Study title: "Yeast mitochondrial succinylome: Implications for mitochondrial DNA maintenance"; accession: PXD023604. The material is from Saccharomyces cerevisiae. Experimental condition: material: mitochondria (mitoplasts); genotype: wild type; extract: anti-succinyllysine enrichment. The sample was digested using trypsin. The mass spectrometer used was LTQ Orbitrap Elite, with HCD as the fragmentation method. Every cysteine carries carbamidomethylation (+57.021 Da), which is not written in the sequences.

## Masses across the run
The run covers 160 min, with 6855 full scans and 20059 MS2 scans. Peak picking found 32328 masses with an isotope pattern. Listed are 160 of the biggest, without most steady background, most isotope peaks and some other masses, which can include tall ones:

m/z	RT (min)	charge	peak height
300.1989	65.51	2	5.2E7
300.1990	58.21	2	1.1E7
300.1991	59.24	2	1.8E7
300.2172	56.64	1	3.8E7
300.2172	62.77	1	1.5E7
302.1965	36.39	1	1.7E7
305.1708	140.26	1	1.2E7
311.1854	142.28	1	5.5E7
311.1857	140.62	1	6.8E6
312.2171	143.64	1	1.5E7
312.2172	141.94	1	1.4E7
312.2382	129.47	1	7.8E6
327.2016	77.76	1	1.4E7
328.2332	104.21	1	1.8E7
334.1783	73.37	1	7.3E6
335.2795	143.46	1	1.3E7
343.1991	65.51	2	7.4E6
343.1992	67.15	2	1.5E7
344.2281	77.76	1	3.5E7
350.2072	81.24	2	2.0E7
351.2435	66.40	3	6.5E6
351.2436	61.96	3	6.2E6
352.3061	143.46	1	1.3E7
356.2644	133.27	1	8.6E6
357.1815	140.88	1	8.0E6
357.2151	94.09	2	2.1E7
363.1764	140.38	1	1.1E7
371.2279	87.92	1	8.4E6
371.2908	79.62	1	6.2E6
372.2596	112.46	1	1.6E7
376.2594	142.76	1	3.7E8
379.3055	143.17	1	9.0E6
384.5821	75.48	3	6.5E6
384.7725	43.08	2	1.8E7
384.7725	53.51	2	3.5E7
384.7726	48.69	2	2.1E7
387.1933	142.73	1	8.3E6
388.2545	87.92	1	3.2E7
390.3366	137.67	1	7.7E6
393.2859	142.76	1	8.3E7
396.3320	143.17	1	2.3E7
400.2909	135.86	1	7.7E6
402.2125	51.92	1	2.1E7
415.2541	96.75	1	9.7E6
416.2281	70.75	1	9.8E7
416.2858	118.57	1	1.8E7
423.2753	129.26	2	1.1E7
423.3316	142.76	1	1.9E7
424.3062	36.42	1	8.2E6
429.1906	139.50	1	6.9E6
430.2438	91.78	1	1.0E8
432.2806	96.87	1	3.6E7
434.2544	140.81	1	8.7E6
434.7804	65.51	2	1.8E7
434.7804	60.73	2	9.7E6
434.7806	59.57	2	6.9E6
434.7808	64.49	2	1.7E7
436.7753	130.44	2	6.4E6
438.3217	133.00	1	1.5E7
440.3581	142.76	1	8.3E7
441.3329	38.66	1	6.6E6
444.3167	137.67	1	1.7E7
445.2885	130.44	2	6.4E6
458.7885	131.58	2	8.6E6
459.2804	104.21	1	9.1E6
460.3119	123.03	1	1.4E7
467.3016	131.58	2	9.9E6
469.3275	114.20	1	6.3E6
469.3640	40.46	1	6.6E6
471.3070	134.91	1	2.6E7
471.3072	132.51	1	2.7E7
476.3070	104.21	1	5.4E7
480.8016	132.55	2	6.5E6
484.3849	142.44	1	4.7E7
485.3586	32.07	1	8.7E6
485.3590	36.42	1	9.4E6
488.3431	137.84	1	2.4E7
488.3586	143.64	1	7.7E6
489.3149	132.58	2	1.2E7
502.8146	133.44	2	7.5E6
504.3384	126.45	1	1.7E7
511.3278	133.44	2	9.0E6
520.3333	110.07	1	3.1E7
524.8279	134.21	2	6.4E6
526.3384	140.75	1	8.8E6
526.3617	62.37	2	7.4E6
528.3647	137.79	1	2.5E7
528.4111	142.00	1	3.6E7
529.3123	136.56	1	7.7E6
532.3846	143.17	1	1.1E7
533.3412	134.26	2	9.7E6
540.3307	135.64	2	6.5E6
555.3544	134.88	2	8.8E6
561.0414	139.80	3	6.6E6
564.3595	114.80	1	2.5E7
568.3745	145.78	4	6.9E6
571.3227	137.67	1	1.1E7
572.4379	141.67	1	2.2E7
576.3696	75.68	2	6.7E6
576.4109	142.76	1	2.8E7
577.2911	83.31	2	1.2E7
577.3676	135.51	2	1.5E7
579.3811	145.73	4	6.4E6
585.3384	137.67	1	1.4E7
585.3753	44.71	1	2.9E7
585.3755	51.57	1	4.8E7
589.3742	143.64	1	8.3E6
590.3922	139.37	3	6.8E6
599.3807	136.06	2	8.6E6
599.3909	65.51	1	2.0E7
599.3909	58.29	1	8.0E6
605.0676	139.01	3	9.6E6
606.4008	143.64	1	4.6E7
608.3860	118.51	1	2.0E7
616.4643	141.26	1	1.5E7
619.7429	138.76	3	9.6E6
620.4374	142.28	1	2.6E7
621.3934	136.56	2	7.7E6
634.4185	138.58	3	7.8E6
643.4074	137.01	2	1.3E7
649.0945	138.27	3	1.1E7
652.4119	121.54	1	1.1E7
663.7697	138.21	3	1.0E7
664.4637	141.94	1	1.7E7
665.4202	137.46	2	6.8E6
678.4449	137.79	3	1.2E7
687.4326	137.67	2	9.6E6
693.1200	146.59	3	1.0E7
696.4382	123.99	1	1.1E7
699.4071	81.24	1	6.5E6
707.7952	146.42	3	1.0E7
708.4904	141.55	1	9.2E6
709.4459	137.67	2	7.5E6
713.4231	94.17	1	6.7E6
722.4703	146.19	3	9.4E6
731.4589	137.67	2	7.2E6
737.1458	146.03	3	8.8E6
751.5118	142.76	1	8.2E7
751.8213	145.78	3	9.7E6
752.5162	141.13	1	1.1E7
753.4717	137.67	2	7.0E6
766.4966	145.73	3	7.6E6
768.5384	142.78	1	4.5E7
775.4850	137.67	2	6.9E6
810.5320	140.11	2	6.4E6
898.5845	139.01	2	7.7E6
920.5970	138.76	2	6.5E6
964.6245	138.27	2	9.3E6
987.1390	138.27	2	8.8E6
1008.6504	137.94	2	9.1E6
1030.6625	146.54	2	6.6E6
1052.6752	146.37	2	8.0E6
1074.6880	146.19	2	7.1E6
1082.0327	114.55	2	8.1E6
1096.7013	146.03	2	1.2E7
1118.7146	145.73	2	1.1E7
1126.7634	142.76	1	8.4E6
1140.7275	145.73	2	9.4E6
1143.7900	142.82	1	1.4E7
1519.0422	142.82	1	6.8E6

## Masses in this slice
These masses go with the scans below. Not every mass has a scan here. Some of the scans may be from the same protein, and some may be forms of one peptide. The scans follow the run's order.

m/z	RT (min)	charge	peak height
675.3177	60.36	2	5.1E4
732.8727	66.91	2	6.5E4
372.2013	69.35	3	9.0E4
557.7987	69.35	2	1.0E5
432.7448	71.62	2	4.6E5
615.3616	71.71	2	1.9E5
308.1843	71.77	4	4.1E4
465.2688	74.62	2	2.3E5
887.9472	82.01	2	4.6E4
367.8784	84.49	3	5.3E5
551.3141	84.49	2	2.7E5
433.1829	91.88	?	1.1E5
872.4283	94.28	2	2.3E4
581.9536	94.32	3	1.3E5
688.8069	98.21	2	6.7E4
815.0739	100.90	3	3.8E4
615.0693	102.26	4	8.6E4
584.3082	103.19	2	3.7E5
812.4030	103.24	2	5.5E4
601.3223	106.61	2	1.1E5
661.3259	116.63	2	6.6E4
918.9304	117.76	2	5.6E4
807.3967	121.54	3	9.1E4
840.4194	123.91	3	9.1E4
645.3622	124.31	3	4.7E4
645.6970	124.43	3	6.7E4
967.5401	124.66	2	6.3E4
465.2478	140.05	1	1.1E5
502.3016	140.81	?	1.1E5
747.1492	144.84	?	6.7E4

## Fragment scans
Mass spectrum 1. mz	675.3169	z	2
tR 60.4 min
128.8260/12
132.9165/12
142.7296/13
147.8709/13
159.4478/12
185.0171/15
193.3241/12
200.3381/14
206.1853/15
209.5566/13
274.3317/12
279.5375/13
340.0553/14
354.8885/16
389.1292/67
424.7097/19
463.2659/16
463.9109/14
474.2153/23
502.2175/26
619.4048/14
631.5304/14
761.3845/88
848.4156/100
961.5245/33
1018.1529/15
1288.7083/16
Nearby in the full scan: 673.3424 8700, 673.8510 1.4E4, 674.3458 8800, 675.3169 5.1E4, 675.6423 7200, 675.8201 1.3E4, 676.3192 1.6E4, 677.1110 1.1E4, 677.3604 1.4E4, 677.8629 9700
Assignment: GDTDISPAAM(ox)K(succ)K
How sure: low, 45%
Other possibilities: GDTDISPAAM(ox)KK(succ) (low, 45%)
Positional isomers that this scan does not fully resolve.
Source protein: Small ribosomal subunit protein bS1m (MRP51, Q02950)
Assigned peaks under the best match: b4 (389.13), y7++ (424.71), a5 (474.22), b5 (502.22), y6 (761.38), y7 (848.42)

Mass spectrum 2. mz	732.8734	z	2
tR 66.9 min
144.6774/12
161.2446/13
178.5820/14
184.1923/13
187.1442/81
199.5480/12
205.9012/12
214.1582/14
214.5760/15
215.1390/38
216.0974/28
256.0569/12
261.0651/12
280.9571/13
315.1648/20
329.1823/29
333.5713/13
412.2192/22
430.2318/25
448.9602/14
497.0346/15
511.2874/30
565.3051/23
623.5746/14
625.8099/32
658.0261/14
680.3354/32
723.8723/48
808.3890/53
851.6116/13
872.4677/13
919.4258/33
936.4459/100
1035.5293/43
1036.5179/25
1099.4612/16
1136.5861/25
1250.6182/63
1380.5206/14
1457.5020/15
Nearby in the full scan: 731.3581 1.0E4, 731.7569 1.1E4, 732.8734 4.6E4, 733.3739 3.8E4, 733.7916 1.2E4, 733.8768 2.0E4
Assignment: TLNTVQQDGIM(ox)TK
How sure: very high, 99%
Source protein: Isocitrate dehydrogenase [NADP], mitochondrial (IDP1, P21954)
Assigned peaks: a2 (187.14), b2 (215.14), internal NT (216.10), b3 (329.18), b4-H2O (412.22), b4 (430.23), b5-H2O (511.29), y5 (565.31), y11++ (625.81), y6 (680.34), precursor-H2O++ (723.87), y7 (808.39), y8-NH3 (919.43), y8 (936.45), y9 (1035.53), y10 (1136.59), y11 (1250.62)

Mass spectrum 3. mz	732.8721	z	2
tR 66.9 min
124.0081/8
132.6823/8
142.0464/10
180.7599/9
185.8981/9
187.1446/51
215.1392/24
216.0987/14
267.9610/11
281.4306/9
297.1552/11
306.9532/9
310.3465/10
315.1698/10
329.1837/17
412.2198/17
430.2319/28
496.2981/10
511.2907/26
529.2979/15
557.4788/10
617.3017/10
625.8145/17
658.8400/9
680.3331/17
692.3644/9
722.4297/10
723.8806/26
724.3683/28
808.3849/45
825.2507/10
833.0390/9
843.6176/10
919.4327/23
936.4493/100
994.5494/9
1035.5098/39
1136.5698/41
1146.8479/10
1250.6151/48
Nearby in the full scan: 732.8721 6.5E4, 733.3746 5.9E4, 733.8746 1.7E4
The same precursor as scan 2 and at about the same time. Recurring here: that scan's b4, y6, y7, y8, y9, y10, y11 and y11++.
Assignment: TLNTVQQDGIM(ox)TK
How sure: very high, 99%
Source protein: Isocitrate dehydrogenase [NADP], mitochondrial (IDP1, P21954)
Assigned peaks: a2 (187.14), b2 (215.14), internal NT (216.10), internal NTV-H2O (297.16), internal NTV (315.17), b3 (329.18), b4-H2O (412.22), b4 (430.23), b5-H2O (511.29), b5 (529.30), y11-NH3++ (617.30), y11++ (625.81), y6 (680.33), precursor-H2O++ (723.88), precursor-NH3++ (724.37), y7 (808.38), y8-NH3 (919.43), y8 (936.45), y9 (1035.51), y10 (1136.57), y11 (1250.62)

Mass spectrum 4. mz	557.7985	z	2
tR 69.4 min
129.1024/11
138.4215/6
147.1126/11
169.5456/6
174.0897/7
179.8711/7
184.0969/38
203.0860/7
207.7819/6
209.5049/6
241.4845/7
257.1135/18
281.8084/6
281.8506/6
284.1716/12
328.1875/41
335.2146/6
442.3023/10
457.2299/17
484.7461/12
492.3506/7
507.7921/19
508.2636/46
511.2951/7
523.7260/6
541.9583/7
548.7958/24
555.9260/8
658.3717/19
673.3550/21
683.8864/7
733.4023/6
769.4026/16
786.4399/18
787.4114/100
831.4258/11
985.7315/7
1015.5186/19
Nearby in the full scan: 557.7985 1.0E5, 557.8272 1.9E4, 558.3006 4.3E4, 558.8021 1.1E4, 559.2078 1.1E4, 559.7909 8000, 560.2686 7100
Assignment: VK(succ)EFNLHK
How sure: very high, 99%
Source protein: Isocitrate dehydrogenase [NADP], mitochondrial (IDP1, P21954)
Assigned peaks: y1-H2O (129.10), y1 (147.11), y2 (284.17), b2 (328.19), b3 (457.23), b7++ (484.75), y7++ (508.26), y4 (511.30), precursor-H2O++ (548.80), y5 (658.37), y6-H2O (769.40), y6 (787.41), b6 (831.43), y7 (1015.52)

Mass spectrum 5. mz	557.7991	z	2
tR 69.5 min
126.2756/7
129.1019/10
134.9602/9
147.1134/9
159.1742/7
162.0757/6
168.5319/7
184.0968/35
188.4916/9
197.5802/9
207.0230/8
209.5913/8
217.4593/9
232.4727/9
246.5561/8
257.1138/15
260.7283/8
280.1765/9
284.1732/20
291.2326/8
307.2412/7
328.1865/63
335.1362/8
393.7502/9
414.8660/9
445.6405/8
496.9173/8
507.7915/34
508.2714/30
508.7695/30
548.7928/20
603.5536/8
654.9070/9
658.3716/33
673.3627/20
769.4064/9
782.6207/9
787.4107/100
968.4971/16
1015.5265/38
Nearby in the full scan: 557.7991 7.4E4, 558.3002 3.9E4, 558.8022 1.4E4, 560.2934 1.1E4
Same precursor as scan 4 and at about the same time. Shared peaks include that scan's b2, y1, y2, y5, y6, y7 and y7++.
Assignment: VK(succ)EFNLHK
How sure: very high, 99%
Source protein: Isocitrate dehydrogenase [NADP], mitochondrial (IDP1, P21954)
Assigned peaks: y1-H2O (129.10), y1 (147.11), y2 (284.17), b2 (328.19), y7++ (508.27), y7++ isotope (508.77), precursor-H2O++ (548.79), y5 (658.37), y6-H2O (769.41), y6 (787.41), b7 (968.50), y7 (1015.53)

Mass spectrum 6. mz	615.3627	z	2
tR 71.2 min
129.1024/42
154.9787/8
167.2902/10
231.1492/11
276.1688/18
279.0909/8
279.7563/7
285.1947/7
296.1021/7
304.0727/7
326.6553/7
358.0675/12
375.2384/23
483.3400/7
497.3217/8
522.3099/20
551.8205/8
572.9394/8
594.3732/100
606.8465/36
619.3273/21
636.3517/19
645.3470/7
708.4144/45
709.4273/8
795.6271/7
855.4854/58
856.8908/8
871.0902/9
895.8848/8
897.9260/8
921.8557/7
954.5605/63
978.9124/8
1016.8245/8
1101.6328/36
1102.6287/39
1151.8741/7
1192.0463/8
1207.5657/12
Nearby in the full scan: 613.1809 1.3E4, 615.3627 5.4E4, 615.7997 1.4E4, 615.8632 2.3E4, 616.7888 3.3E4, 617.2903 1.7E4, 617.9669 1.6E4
Assignment: KFVFNPPKPR
How sure: very high, 99%
Source protein: Cytochrome c1, heme protein, mitochondrial (CYT1, P07143)
Assigned peaks: b2 (276.17), b3 (375.24), y4 (497.32), b4 (522.31), y5 (594.37), precursor-NH3++ (606.85), b5-NH3 (619.33), b5 (636.35), y6 (708.41), y7 (855.49), y8 (954.56), y9 (1101.63), y9 isotope (1102.63)

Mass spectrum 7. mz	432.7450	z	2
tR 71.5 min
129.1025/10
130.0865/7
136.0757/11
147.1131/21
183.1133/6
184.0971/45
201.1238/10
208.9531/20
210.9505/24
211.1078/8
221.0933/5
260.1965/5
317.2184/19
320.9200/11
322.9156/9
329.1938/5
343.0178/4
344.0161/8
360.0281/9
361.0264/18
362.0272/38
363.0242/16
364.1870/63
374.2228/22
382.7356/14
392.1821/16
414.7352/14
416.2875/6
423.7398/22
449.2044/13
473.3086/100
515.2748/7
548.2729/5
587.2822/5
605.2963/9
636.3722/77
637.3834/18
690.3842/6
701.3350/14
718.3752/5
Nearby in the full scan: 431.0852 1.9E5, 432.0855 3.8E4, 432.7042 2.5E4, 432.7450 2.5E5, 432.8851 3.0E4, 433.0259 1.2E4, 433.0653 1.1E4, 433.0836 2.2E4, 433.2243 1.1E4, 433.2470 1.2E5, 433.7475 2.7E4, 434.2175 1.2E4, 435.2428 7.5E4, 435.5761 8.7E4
Assignment: K(succ)YGVGIK
How sure: very high, 99%
Source protein: Isocitrate dehydrogenase [NADP], mitochondrial (IDP1, P21954)
Assigned peaks: y1-H2O (129.10), y1-NH3 (130.09), imm Y (136.08), y1 (147.11), a1 (201.12), internal YG (221.09), y2 (260.20), y3 (317.22), a2 (364.19), b2 (392.18), y4 (416.29), precursor-H2O++ (423.74), b3 (449.20), y5 (473.31), b4 (548.27), b5-H2O (587.28), b5 (605.30), y6 (636.37), a6 (690.38), b6 (718.38)

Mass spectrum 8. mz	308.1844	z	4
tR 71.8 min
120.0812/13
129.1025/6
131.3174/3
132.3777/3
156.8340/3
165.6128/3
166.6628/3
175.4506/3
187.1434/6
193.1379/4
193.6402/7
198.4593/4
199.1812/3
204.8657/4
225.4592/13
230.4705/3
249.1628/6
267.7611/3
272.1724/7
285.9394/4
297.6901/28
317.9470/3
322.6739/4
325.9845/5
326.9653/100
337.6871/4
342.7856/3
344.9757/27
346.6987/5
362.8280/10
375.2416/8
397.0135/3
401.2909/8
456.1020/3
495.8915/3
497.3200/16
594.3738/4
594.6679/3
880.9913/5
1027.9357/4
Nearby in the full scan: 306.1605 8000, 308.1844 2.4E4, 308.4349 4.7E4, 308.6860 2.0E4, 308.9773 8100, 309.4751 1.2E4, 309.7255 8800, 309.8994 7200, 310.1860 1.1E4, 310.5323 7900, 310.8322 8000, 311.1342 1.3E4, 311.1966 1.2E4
The same neutral mass as scan 6, at another charge. Recurring here: scan 6's b3, y4 and y5.
Assignment: KFVFNPPKPR
How sure: high, 90%
Source protein: Cytochrome c1, heme protein, mitochondrial (CYT1, P07143)
Assigned peaks: imm F (120.08), y4++ (249.16), y2 (272.17), y5++ (297.69), b3 (375.24), y4 (497.32), y5 (594.37)

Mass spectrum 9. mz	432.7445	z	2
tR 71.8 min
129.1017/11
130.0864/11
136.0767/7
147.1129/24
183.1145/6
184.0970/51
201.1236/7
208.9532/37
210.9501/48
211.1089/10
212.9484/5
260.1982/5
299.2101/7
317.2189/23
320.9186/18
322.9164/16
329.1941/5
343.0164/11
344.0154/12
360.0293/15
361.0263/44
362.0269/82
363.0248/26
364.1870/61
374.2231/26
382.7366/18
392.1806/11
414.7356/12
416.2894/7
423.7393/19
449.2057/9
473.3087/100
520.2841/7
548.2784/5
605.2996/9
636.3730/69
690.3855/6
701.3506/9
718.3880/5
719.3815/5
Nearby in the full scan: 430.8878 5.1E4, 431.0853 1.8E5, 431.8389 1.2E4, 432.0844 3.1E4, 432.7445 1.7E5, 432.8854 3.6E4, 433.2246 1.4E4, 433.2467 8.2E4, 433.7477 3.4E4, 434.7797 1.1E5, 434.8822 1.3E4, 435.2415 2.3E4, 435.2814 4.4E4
Same precursor as scan 7 and at about the same time. Shared peaks include scan 7's b5, b6, y1, y2, y3, y4, y5 and y6.
Assignment: K(succ)YGVGIK
How sure: very high, 99%
Source protein: Isocitrate dehydrogenase [NADP], mitochondrial (IDP1, P21954)
Assigned peaks: y1-H2O (129.10), y1-NH3 (130.09), imm Y (136.08), y1 (147.11), a1 (201.12), y2 (260.20), y3-H2O (299.21), y3 (317.22), a2 (364.19), b2 (392.18), y4 (416.29), precursor-H2O++ (423.74), b3 (449.21), y5 (473.31), b4 (548.28), b5 (605.30), y6 (636.37), a6 (690.39), b6-NH3 (701.35), b6 (718.39)

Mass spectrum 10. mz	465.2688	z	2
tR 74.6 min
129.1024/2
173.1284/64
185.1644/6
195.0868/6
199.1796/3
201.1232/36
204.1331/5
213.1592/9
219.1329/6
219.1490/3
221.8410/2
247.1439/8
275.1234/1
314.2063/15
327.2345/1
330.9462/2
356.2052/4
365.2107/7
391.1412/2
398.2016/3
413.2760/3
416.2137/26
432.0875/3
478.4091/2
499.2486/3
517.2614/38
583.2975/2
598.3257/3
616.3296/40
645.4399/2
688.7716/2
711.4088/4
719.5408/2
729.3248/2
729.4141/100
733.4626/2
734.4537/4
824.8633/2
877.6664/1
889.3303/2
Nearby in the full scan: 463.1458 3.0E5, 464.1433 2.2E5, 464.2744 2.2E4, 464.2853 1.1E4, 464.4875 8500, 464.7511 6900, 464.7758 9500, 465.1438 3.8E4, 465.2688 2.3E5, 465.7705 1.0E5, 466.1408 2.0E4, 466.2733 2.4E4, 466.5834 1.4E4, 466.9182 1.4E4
Assignment: SILVTPDGK
How sure: very high, 99%
Source protein: Isocitrate dehydrogenase [NADP], mitochondrial (IDP1, P21954)
Assigned peaks: y1-H2O (129.10), a2 (173.13), internal LV-CO (185.16), b2 (201.12), y2 (204.13), internal LV (213.16), b3 (314.21), y7-H2O++ (356.21), y7++ (365.21), y4-H2O (398.20), b4 (413.28), y4 (416.21), y5-H2O (499.25), y5 (517.26), y6 (616.33), y7-H2O (711.41), y7 (729.41)

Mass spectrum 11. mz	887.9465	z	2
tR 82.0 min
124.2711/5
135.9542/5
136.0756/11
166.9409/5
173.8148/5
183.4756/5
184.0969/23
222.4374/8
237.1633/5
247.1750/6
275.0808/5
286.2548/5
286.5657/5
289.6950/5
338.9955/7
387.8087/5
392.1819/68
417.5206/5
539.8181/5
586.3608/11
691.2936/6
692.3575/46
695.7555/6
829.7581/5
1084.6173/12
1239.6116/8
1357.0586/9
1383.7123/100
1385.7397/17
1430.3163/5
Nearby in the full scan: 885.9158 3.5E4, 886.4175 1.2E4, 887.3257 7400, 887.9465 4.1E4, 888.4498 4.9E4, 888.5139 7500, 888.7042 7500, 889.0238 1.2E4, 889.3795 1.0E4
Assignment: YK(succ)PSDPTTAQPQTLK
How sure: low, 40%
Source protein: Isocitrate dehydrogenase [NADP], mitochondrial (IDP1, P21954), if the peptide is right
Assigned peaks: imm Y (136.08), b2 (392.18), y5 (586.36), b5 (691.29), y13++ (692.36), y13 (1383.71)

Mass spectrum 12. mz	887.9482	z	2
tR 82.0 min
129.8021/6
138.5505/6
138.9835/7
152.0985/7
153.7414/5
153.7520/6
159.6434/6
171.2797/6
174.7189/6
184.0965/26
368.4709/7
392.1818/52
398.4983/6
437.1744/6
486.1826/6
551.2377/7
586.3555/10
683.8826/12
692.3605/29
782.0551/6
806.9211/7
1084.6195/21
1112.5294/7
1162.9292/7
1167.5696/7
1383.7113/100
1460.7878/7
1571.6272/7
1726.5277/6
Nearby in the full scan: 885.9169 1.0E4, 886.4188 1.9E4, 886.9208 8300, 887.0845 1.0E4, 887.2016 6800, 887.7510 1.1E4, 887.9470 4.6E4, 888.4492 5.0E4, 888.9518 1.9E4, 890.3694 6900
Assignment: YK(succ)PSDPTTAQPQTLK
How sure: low, 40%
Source protein: Isocitrate dehydrogenase [NADP], mitochondrial (IDP1, P21954), if the peptide is right
Assigned peaks: b2 (392.18), y5 (586.36), y13++ (692.36), y13 (1383.71)

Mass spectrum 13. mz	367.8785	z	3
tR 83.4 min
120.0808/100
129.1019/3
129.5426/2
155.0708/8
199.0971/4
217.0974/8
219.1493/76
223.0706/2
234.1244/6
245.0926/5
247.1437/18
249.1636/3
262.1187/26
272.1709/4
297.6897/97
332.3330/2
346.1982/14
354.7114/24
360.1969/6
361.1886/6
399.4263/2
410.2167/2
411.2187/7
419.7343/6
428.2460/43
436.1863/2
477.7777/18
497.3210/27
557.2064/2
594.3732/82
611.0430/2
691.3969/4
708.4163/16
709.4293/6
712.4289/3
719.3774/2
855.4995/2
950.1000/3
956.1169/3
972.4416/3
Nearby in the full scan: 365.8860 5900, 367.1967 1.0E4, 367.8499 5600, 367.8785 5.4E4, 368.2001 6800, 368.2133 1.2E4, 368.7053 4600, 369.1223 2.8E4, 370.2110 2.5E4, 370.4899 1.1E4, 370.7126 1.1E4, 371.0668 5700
Relative to scan 8, this peptide measures about 128.09 Da lighter. Shared peaks include that scan's y2, y4, y4++, y5 and y5++. Moved by the same mass: that scan's b3 to 247.14 (b2 here).
Assignment: FVFNPPKPR
How sure: very high, 99%
Source protein: Cytochrome c1, heme protein, mitochondrial (CYT1, P07143)
Assigned peaks: imm F (120.08), a2 (219.15), internal FN-CO (234.12), b2 (247.14), y4++ (249.16), internal FN (262.12), y2 (272.17), y5++ (297.69), y6-NH3++ (346.20), y6++ (354.71), internal VFN (361.19), y7-NH3++ (419.73), y7++ (428.25), y8++ (477.78), y4 (497.32), y5 (594.37), y6 (708.42)

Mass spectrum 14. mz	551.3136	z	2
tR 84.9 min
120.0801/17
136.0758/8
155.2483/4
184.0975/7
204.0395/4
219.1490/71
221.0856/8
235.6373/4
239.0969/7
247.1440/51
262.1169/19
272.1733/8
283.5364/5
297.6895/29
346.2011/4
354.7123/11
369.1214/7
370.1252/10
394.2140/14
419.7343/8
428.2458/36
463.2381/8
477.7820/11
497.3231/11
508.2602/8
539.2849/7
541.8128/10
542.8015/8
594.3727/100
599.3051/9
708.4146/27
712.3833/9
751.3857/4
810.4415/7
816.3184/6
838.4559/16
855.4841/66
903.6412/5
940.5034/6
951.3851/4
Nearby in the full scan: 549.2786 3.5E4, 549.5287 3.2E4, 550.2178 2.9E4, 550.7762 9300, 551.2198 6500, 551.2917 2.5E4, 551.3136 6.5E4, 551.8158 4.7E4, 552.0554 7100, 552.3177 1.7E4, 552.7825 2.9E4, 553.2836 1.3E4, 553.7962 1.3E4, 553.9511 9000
The same neutral mass as scan 13, at another charge. Shared peaks include that scan's y2, y4, y5, y5++, y6, y6++, y7++ and y8++.
Assignment: FVFNPPKPR
How sure: very high, 99%
Source protein: Cytochrome c1, heme protein, mitochondrial (CYT1, P07143)
Assigned peaks: imm F (120.08), a2 (219.15), b2 (247.14), internal FN (262.12), y2 (272.17), y5++ (297.69), y6-NH3++ (346.20), y6++ (354.71), b3 (394.21), y7-NH3++ (419.73), y7++ (428.25), y8++ (477.78), y4 (497.32), b4 (508.26), precursor-NH3++ (542.80), y5 (594.37), y6 (708.41), y7-NH3 (838.46), y7 (855.48)

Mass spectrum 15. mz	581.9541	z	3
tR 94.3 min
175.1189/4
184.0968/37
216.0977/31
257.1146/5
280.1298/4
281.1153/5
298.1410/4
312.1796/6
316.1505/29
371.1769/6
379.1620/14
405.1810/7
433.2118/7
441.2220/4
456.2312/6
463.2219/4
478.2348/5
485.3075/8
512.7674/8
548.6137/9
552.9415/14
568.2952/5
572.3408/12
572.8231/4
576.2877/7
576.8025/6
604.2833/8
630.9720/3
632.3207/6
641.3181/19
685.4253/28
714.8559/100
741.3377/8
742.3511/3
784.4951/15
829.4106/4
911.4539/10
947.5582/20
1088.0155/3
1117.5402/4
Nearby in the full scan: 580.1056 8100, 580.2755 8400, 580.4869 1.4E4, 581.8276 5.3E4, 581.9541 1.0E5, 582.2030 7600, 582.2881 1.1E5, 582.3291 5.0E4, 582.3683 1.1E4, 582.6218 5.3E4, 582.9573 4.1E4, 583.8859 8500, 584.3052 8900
Assignment: SK(succ)FEQLGIHYEHR
How sure: very high, 99%
Source protein: Isocitrate dehydrogenase [NADP], mitochondrial (IDP1, P21954)
Assigned peaks: y1 (175.12), b2-H2O (298.14), y2 (312.18), b2 (316.15), y5++ (371.18), internal FEQ (405.18), y3 (441.22), y7++ (456.23), b3 (463.22), y8++ (512.77), y12+++ (552.94), y9-NH3++ (568.30), precursor-NH3+++ (576.29), y9++ (576.80), y4 (604.28), y10-H2O++ (632.32), y10++ (641.32), y11++ (714.86), y5 (741.34), y7 (911.45)

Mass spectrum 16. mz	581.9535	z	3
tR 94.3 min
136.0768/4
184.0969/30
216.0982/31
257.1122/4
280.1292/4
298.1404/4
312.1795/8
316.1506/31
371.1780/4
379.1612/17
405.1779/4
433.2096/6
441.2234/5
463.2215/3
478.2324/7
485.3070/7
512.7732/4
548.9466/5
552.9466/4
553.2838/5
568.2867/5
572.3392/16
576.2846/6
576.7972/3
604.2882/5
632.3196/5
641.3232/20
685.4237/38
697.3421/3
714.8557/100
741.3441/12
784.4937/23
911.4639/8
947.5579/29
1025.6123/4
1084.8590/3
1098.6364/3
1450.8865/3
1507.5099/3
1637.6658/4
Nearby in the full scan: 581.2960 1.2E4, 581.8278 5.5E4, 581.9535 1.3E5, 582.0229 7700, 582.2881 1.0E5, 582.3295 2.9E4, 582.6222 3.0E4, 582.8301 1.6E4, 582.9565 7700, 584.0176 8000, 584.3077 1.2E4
The same precursor as scan 15 and at about the same time. Recurring here: scan 15's y5, y5++, y7, y8++, y9++, y10++, y11++ and y12+++.
Assignment: SK(succ)FEQLGIHYEHR
How sure: very high, 99%
Source protein: Isocitrate dehydrogenase [NADP], mitochondrial (IDP1, P21954)
Assigned peaks: imm Y (136.08), b2-H2O (298.14), y2 (312.18), b2 (316.15), y5++ (371.18), internal FEQ (405.18), y3 (441.22), b3 (463.22), y8++ (512.77), y12+++ (552.95), y12+++ isotope (553.28), y9-NH3++ (568.29), precursor-NH3+++ (576.28), y9++ (576.80), y4 (604.29), y10-H2O++ (632.32), y10++ (641.32), y11++ (714.86), y5 (741.34), y7 (911.46)

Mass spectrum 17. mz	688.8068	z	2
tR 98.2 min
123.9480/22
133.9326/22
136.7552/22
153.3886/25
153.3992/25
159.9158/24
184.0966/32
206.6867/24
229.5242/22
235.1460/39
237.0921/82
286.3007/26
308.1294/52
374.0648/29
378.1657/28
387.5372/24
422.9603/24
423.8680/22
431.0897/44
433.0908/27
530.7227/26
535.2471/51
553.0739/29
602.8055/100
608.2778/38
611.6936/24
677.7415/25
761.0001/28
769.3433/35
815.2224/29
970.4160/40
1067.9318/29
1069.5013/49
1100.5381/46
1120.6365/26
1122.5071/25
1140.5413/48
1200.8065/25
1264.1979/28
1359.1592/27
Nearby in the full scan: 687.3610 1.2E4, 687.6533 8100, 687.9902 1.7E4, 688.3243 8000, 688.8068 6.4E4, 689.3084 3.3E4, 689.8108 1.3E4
Assignment: VYDYK(succ)GSGVAM(ox)A
How sure: low, 40%
Source protein: Isocitrate dehydrogenase [NADP], mitochondrial (IDP1, P21954), if the peptide is right
Assigned peaks: a2 (235.15), y2 (237.09), y3 (308.13), b3 (378.17), b9++ (535.25), y7 (608.28), b5 (769.34), b8 (970.42), b9 (1069.50), b10-H2O (1122.51), b10 (1140.54)

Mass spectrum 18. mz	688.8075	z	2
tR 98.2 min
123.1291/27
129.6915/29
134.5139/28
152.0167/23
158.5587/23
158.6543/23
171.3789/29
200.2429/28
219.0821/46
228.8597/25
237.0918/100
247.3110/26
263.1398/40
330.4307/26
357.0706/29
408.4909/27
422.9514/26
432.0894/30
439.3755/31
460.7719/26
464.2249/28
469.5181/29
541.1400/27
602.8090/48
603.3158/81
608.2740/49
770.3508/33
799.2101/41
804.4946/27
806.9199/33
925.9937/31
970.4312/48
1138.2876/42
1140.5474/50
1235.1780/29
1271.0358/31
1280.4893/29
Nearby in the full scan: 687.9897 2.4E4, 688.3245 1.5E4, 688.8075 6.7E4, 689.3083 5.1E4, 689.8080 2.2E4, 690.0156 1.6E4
Assignment: VYDYK(succ)GSGVAM(ox)A
How sure: low, 40%
Source protein: Isocitrate dehydrogenase [NADP], mitochondrial (IDP1, P21954), if the peptide is right
Assigned peaks: y2-H2O (219.08), y2 (237.09), b2 (263.14), y5 (464.22), y7 (608.27), b8 (970.43), b10 (1140.55)

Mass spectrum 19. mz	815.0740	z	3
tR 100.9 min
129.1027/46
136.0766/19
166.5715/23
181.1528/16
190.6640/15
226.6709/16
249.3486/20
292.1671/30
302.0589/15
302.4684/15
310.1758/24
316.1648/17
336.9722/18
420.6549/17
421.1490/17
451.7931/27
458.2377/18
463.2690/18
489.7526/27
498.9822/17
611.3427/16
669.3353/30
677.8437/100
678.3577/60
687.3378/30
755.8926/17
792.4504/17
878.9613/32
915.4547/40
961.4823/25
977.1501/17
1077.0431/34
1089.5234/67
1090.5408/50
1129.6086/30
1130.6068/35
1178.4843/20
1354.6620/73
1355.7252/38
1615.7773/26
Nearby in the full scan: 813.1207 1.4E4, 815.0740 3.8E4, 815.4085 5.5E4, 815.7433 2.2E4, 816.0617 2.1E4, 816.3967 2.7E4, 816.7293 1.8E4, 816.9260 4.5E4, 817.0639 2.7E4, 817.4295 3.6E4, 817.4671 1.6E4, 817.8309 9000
Assignment: YKPSDPTTAQPQTLK(succ)VYDYK
How sure: low, 40%
Source protein: Isocitrate dehydrogenase [NADP], mitochondrial (IDP1, P21954), if the peptide is right
Assigned peaks: y1-H2O (129.10), imm Y (136.08), b2 (292.17), y2 (310.18), b4-H2O (458.24), y5-H2O (669.34), y10++ (677.84), y5 (687.34), b14-H2O++ (755.89), y6 (915.45), b10 (1089.52)

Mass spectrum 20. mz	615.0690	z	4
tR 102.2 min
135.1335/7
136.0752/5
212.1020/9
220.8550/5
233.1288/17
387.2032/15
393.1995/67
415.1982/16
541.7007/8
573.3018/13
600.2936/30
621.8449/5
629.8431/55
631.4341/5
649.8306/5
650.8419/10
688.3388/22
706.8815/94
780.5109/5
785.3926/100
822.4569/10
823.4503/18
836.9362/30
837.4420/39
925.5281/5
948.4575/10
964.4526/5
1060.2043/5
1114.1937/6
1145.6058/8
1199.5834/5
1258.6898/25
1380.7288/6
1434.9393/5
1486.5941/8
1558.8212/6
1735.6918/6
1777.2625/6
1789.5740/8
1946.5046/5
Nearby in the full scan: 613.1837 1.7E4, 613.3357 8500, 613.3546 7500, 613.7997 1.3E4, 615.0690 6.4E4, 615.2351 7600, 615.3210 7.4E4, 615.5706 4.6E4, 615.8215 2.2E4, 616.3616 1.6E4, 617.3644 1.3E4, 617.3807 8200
Assignment: KRPGK(succ)LSDYIPGPYPNEQAAR
How sure: low, 50%
Other possibilities: K(succ)RPGKLSDYIPGPYPNEQAAR (very low, 35%)
Positional isomers that this scan does not fully resolve.
Source protein: Cytochrome c1, heme protein, mitochondrial (CYT1, P07143)
Assigned peaks under the best match: imm Y (136.08), internal PN (212.10), y7++ (393.20), internal PGPY (415.20), b9++ (573.30), y11++ (600.29), b10++ (629.84), y6 (688.34), b12++ (706.88), y7 (785.39), b14++ (836.94), b14++ isotope (837.44), y8 (948.46), b9 (1145.61), y11 (1199.58), b10 (1258.69)

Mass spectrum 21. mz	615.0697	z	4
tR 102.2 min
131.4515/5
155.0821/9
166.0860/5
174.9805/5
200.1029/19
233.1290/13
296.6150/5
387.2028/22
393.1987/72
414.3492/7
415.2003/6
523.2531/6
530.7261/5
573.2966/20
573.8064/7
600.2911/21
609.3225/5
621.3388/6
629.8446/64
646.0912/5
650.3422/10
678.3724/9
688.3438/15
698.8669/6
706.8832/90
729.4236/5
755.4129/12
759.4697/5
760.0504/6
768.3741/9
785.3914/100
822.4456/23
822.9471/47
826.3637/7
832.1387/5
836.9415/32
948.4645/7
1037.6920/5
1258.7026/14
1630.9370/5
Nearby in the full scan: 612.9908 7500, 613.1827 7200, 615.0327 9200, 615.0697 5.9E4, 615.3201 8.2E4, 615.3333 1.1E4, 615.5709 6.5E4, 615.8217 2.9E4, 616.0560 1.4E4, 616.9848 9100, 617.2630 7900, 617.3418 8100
Assignment: KRPGK(succ)LSDYIPGPYPNEQAAR
How sure: low, 50%
Other possibilities: K(succ)RPGKLSDYIPGPYPNEQAAR (low, 40%)
Positional isomers that this scan does not fully resolve.
Source protein: Cytochrome c1, heme protein, mitochondrial (CYT1, P07143)
Assigned peaks under the best match: internal PG (155.08), internal QA (200.10), y7++ (393.20), internal PGPY (415.20), y9++ (523.25), b9++ (573.30), y11++ (600.29), b10-NH3++ (621.34), b10++ (629.84), b11++ (678.37), y6 (688.34), b12++ (706.88), b13++ (755.41), y7-NH3 (768.37), y7 (785.39), b14++ (836.94), y8 (948.46), b10 (1258.70)

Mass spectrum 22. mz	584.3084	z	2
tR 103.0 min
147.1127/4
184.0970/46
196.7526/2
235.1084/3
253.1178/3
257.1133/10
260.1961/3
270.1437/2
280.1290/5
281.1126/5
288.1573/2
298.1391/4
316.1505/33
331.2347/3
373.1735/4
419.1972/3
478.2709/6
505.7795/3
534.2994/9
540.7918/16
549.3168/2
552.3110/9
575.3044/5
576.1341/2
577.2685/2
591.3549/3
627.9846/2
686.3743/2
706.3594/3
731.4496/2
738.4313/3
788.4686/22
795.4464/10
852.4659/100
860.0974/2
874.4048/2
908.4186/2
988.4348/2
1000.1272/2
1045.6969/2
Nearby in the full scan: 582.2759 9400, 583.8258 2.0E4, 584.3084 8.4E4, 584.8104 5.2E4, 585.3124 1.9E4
Assignment: SK(succ)GGFIM(ox)ALK
How sure: very high, 99%
Source protein: Isocitrate dehydrogenase [NADP], mitochondrial (IDP1, P21954)
Assigned peaks: y1 (147.11), y2 (260.20), b5-H2O++ (280.13), a2 (288.16), b2-H2O (298.14), b2 (316.15), y3 (331.23), b3 (373.17), b7++ (419.20), y4 (478.27), y9++ (540.79), precursor-CH4SO++ (552.31), precursor-H2O++ (575.30), b5 (577.27), y5 (591.35), y7-CH4SO (731.45), y6 (738.43), y8-CH4SO (788.47), y7 (795.45), y8 (852.47), b8 (908.42)

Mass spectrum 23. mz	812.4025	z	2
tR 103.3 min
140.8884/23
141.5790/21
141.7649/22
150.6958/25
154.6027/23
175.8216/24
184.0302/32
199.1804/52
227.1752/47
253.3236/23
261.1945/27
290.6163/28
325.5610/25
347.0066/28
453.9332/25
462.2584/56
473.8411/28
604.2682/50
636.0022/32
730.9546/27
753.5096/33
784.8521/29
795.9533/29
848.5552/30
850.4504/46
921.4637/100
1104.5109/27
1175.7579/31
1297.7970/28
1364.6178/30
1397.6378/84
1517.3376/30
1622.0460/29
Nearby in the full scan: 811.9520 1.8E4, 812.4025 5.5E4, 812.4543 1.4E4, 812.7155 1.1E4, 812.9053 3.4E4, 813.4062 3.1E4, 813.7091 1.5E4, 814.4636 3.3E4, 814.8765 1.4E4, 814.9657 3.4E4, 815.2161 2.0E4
Assignment: LIDDM(ox)VAQM(ox)IK(succ)SK
How sure: moderate, 80%
Source protein: Isocitrate dehydrogenase [NADP], mitochondrial (IDP1, P21954) (or a close relative), if the peptide is right
Assigned peaks: a2 (199.18), b2 (227.18), y3 (462.26), b5 (604.27), y6 (850.45), y7 (921.46), y11 (1397.64)

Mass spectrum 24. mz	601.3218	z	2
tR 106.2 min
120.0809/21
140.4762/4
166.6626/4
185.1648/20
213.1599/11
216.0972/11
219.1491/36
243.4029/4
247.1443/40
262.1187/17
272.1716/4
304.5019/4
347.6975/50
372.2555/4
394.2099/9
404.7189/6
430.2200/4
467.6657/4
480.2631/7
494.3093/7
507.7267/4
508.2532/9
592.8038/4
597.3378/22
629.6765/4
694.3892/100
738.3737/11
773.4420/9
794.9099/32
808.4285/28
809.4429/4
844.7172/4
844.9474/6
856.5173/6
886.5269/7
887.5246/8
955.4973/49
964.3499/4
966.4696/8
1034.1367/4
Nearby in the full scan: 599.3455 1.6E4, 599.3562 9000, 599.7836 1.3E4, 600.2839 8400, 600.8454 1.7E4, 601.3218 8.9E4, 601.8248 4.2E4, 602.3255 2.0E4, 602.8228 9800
Relative to scan 13, the neutral mass is about 100.02 Da heavier. Shared peaks include that scan's b2 and y2. Shifted by that mass, divided by the ion's charge: scan 13's y4 to 597.34, y5 to 694.39, y5++ to 347.70, y6 to 808.43, y6++ to 404.72.
Assignment: FVFNPPK(succ)PR
How sure: very high, 99%
Source protein: Cytochrome c1, heme protein, mitochondrial (CYT1, P07143)
Assigned peaks: imm F (120.08), a2 (219.15), b2 (247.14), internal FN (262.12), y2 (272.17), y5++ (347.70), b3 (394.21), y6++ (404.72), a4 (480.26), b4 (508.25), precursor-NH3++ (592.80), y4 (597.34), y5 (694.39), y6 (808.43), y7 (955.50)

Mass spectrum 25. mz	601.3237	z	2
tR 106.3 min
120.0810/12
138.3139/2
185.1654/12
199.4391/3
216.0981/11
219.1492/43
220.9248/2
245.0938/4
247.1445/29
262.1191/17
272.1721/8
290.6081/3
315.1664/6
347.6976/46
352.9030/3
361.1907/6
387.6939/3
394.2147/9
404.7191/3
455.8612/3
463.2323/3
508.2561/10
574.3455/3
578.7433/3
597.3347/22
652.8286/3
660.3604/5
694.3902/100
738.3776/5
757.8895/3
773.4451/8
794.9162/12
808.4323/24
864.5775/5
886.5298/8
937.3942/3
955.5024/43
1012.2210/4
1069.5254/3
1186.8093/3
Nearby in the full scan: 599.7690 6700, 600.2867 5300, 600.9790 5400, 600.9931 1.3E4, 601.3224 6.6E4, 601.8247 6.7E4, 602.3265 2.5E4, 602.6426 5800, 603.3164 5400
The same precursor as scan 24 and at about the same time. The peaks in common include scan 24's b4, y2, y4, y5, y5++, y6, y6++ and y7.
Assignment: FVFNPPK(succ)PR
How sure: very high, 99%
Source protein: Cytochrome c1, heme protein, mitochondrial (CYT1, P07143)
Assigned peaks: imm F (120.08), a2 (219.15), b2 (247.14), internal FN (262.12), y2 (272.17), y5++ (347.70), internal VFN (361.19), b3 (394.21), y6++ (404.72), b4 (508.26), y4 (597.33), y5 (694.39), y6 (808.43), y7 (955.50)

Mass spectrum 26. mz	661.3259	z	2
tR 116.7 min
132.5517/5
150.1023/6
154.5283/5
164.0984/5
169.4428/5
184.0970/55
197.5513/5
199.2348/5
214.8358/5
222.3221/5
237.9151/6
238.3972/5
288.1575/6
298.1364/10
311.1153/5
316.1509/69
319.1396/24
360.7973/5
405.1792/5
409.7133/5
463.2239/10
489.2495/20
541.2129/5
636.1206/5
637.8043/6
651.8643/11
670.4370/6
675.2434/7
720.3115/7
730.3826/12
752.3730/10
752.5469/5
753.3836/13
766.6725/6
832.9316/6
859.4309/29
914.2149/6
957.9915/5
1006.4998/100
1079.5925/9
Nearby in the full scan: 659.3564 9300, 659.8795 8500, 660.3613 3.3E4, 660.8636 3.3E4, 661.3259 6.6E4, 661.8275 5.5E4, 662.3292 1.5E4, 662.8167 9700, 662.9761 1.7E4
Against scan 16, the neutral mass is about 422.20 Da lighter. The peaks in common include scan 16's b2 and b3. Shifted by that mass: scan 16's y5 to 319.14 (y2 here).
Assignment: SK(succ)FEQLGIHY
How sure: high, 90%
Source protein: Isocitrate dehydrogenase [NADP], mitochondrial (IDP1, P21954)
Assigned peaks: a2 (288.16), b2-H2O (298.14), b2 (316.15), y2 (319.14), internal FEQ (405.18), b3 (463.22), y4 (489.25), b5 (720.31), y6 (730.38), y7 (859.43), y8 (1006.50)

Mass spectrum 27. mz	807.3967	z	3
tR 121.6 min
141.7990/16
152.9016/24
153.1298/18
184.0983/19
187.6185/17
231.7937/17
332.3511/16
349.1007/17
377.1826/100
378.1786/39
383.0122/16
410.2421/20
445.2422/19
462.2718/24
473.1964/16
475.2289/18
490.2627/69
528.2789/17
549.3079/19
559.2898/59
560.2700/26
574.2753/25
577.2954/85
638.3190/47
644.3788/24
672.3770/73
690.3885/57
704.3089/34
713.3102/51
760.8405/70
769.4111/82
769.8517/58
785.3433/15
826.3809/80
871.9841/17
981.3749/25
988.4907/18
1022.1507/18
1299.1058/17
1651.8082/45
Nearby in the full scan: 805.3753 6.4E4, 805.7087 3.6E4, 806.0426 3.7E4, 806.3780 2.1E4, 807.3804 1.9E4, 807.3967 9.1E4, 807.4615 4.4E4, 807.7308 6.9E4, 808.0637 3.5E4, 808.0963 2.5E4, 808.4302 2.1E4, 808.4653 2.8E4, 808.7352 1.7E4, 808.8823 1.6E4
Assignment: HAHGDQYK(succ)ATDTLIPGPGSLEL
How sure: low, 40%
Source protein: Isocitrate dehydrogenase [NADP], mitochondrial (IDP1, P21954), if the peptide is right
Assigned peaks: b12-H2O++ (704.31), b12++ (713.31), b13-H2O++ (760.84), y8 (769.41), b13++ (769.85), b14++ (826.38)

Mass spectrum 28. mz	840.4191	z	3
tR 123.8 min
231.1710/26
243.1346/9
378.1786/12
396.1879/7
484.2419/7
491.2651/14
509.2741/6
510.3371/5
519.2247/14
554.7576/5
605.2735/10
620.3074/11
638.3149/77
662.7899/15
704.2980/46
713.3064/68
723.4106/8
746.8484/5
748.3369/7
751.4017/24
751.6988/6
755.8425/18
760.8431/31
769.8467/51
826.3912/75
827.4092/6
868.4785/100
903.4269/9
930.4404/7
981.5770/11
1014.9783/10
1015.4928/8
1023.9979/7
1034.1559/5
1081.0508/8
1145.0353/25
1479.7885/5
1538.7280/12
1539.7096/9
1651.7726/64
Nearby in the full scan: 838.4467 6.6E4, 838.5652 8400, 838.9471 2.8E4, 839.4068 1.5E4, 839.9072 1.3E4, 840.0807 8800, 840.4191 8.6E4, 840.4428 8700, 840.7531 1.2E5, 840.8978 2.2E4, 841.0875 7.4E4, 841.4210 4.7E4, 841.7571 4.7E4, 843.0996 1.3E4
Assignment: HAHGDQYK(succ)ATDTLIPGPGSLELV
How sure: low, 40%
Source protein: Isocitrate dehydrogenase [NADP], mitochondrial (IDP1, P21954), if the peptide is right
Assigned peaks: y2 (231.17), internal LE (243.13), internal PGPGS (396.19), internal PGSLE (484.24), internal PGPGSL (509.27), b8++ (519.22), b10++ (605.27), b11++ (662.79), b12-H2O++ (704.30), b12++ (713.31), b13-H2O++ (760.84), b13++ (769.85), b14++ (826.39), y9 (868.48), b16++ (903.43), y10 (981.58), b19-H2O++ (1014.98), b21++ (1145.04), b14 (1651.77)

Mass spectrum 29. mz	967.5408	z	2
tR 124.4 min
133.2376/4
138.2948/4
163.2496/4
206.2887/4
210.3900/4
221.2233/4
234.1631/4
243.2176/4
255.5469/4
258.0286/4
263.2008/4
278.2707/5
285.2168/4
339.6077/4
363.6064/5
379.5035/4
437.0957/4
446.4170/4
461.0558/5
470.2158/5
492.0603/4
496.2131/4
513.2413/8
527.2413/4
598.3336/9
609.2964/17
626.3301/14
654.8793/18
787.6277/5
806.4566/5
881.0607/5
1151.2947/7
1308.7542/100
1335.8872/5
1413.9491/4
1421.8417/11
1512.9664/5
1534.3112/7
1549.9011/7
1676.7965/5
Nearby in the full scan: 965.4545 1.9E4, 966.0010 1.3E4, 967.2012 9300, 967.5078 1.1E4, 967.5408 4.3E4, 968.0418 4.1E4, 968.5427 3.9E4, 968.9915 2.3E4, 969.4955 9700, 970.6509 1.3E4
Assignment: AANQGALPPDLSLIVK(succ)AR
How sure: low, 60%
Source protein: Cytochrome c1, heme protein, mitochondrial (CYT1, P07143), if the peptide is right
Assigned peaks: b6-NH3 (496.21), b6 (513.24), a7 (598.33), b7-NH3 (609.30), b7 (626.33), y11++ (654.88), y11 (1308.75), y12 (1421.84), y14 (1549.90)

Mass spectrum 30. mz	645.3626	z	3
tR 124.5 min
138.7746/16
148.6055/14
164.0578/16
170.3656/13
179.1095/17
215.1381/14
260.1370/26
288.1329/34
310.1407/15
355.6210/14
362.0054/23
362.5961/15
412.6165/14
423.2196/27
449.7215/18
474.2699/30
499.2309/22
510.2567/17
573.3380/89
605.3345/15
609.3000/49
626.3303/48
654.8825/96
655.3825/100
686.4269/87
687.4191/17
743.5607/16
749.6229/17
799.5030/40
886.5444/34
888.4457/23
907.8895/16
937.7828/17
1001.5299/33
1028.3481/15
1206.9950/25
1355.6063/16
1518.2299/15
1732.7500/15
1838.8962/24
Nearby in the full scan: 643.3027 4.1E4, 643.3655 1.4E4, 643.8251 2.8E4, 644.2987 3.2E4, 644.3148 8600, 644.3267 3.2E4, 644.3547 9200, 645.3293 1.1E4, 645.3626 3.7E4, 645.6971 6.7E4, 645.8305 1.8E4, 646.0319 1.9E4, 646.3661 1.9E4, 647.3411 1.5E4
Assignment: AANQGALPPDLSLIVK(succ)AR
How sure: high, 90%
Source protein: Cytochrome c1, heme protein, mitochondrial (CYT1, P07143)
Assigned peaks: internal PPD (310.14), y3 (474.27), internal PPDLS (510.26), y4 (573.34), b7-NH3 (609.30), b7 (626.33), y11++ (654.88), y11++ isotope (655.38), y5 (686.43), y6 (799.50), y7 (886.54)

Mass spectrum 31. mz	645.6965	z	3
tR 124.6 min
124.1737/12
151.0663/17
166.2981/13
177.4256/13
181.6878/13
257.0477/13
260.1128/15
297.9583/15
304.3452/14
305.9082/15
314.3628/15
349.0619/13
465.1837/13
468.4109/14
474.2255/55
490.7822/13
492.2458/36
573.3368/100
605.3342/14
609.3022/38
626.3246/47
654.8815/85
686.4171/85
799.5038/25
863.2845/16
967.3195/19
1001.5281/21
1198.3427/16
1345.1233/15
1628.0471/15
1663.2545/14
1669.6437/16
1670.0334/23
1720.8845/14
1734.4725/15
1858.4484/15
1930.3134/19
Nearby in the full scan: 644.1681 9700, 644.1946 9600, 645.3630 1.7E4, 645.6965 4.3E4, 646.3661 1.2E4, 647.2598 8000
Assignment: AANQGALPPDLSLIVK(succ)AR as its M+1 isotope
How sure: low, 40%
Source protein: Cytochrome c1, heme protein, mitochondrial (CYT1, P07143), if the peptide is right
Assigned peaks: y4 (573.34), b7-NH3 (609.30), b7 (626.32), y11++ (654.88), y5 (686.42), y6 (799.50)

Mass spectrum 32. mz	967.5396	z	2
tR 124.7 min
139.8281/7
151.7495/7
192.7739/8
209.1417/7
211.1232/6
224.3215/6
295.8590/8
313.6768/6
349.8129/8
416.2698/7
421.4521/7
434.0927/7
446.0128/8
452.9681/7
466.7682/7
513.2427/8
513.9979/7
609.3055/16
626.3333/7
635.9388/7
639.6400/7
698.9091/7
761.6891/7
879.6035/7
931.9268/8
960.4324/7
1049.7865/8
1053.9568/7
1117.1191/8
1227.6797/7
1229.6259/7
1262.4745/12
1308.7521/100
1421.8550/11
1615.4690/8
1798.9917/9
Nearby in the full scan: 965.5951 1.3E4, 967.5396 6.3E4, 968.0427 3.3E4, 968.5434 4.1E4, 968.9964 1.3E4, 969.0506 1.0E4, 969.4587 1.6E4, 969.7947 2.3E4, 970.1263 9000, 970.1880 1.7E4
Assignment: AANQGALPPDLSLIVK(succ)AR
How sure: low, 60%
Source protein: Cytochrome c1, heme protein, mitochondrial (CYT1, P07143), if the peptide is right
Assigned peaks: b6 (513.24), b7-NH3 (609.31), b7 (626.33), y11 (1308.75), y12 (1421.86)

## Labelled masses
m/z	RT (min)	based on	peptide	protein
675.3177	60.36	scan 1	GDTDISPAAM(ox)K(succ)K (site uncertain)	MRP51
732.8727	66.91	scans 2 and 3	TLNTVQQDGIM(ox)TK	IDP1
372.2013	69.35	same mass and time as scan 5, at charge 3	VK(succ)EFNLHK	IDP1
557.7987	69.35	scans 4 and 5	VK(succ)EFNLHK	IDP1
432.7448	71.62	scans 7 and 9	K(succ)YGVGIK	IDP1
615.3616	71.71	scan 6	KFVFNPPKPR	CYT1
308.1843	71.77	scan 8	KFVFNPPKPR	CYT1
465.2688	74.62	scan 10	SILVTPDGK	IDP1
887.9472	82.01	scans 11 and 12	YK(succ)PSDPTTAQPQTLK (only a guess)	IDP1, if the peptide is right
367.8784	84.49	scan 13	FVFNPPKPR	CYT1
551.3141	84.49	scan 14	FVFNPPKPR	CYT1
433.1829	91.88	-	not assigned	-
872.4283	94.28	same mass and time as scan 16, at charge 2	SK(succ)FEQLGIHYEHR	IDP1
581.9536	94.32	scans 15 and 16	SK(succ)FEQLGIHYEHR	IDP1
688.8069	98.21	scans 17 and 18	VYDYK(succ)GSGVAM(ox)A (only a guess)	IDP1, if the peptide is right
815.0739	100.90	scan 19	YKPSDPTTAQPQTLK(succ)VYDYK (only a guess)	IDP1, if the peptide is right
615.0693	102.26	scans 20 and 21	KRPGK(succ)LSDYIPGPYPNEQAAR (site uncertain)	CYT1
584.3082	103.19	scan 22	SK(succ)GGFIM(ox)ALK	IDP1
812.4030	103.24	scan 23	LIDDM(ox)VAQM(ox)IK(succ)SK (uncertain)	IDP1 (or a close relative), if the peptide is right
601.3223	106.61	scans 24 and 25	FVFNPPK(succ)PR	CYT1
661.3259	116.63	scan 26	SK(succ)FEQLGIHY	IDP1
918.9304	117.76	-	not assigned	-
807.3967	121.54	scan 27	HAHGDQYK(succ)ATDTLIPGPGSLEL (only a guess)	IDP1, if the peptide is right
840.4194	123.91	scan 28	HAHGDQYK(succ)ATDTLIPGPGSLELV (only a guess)	IDP1, if the peptide is right
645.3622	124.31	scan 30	AANQGALPPDLSLIVK(succ)AR	CYT1
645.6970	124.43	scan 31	AANQGALPPDLSLIVK(succ)AR as its M+1 isotope (only a guess)	CYT1, if the peptide is right
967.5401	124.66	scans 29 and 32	AANQGALPPDLSLIVK(succ)AR (uncertain)	CYT1, if the peptide is right
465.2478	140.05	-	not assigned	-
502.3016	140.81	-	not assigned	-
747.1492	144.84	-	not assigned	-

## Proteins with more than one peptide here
- Scans 2, 3, 4, 5, 7, 9, 10, 15, 16, 22 and 26: 7 peptides of Isocitrate dehydrogenase [NADP], mitochondrial (IDP1, P21954). These scans cover residues 82-88, 99-106, 254-266, 278-287, 310-318 and 380-392 of its 428 residues. Scans 11, 12, 17, 18, 19, 23, 27 and 28 may belong here too.
- Scans 6, 8, 13, 14, 20, 21, 24, 25 and 30: 4 peptides of Cytochrome c1, heme protein, mitochondrial (CYT1, P07143). These scans cover residues 146-184 and 299-308 of its 309 residues. Scans 29, 31 and 32 may belong here too.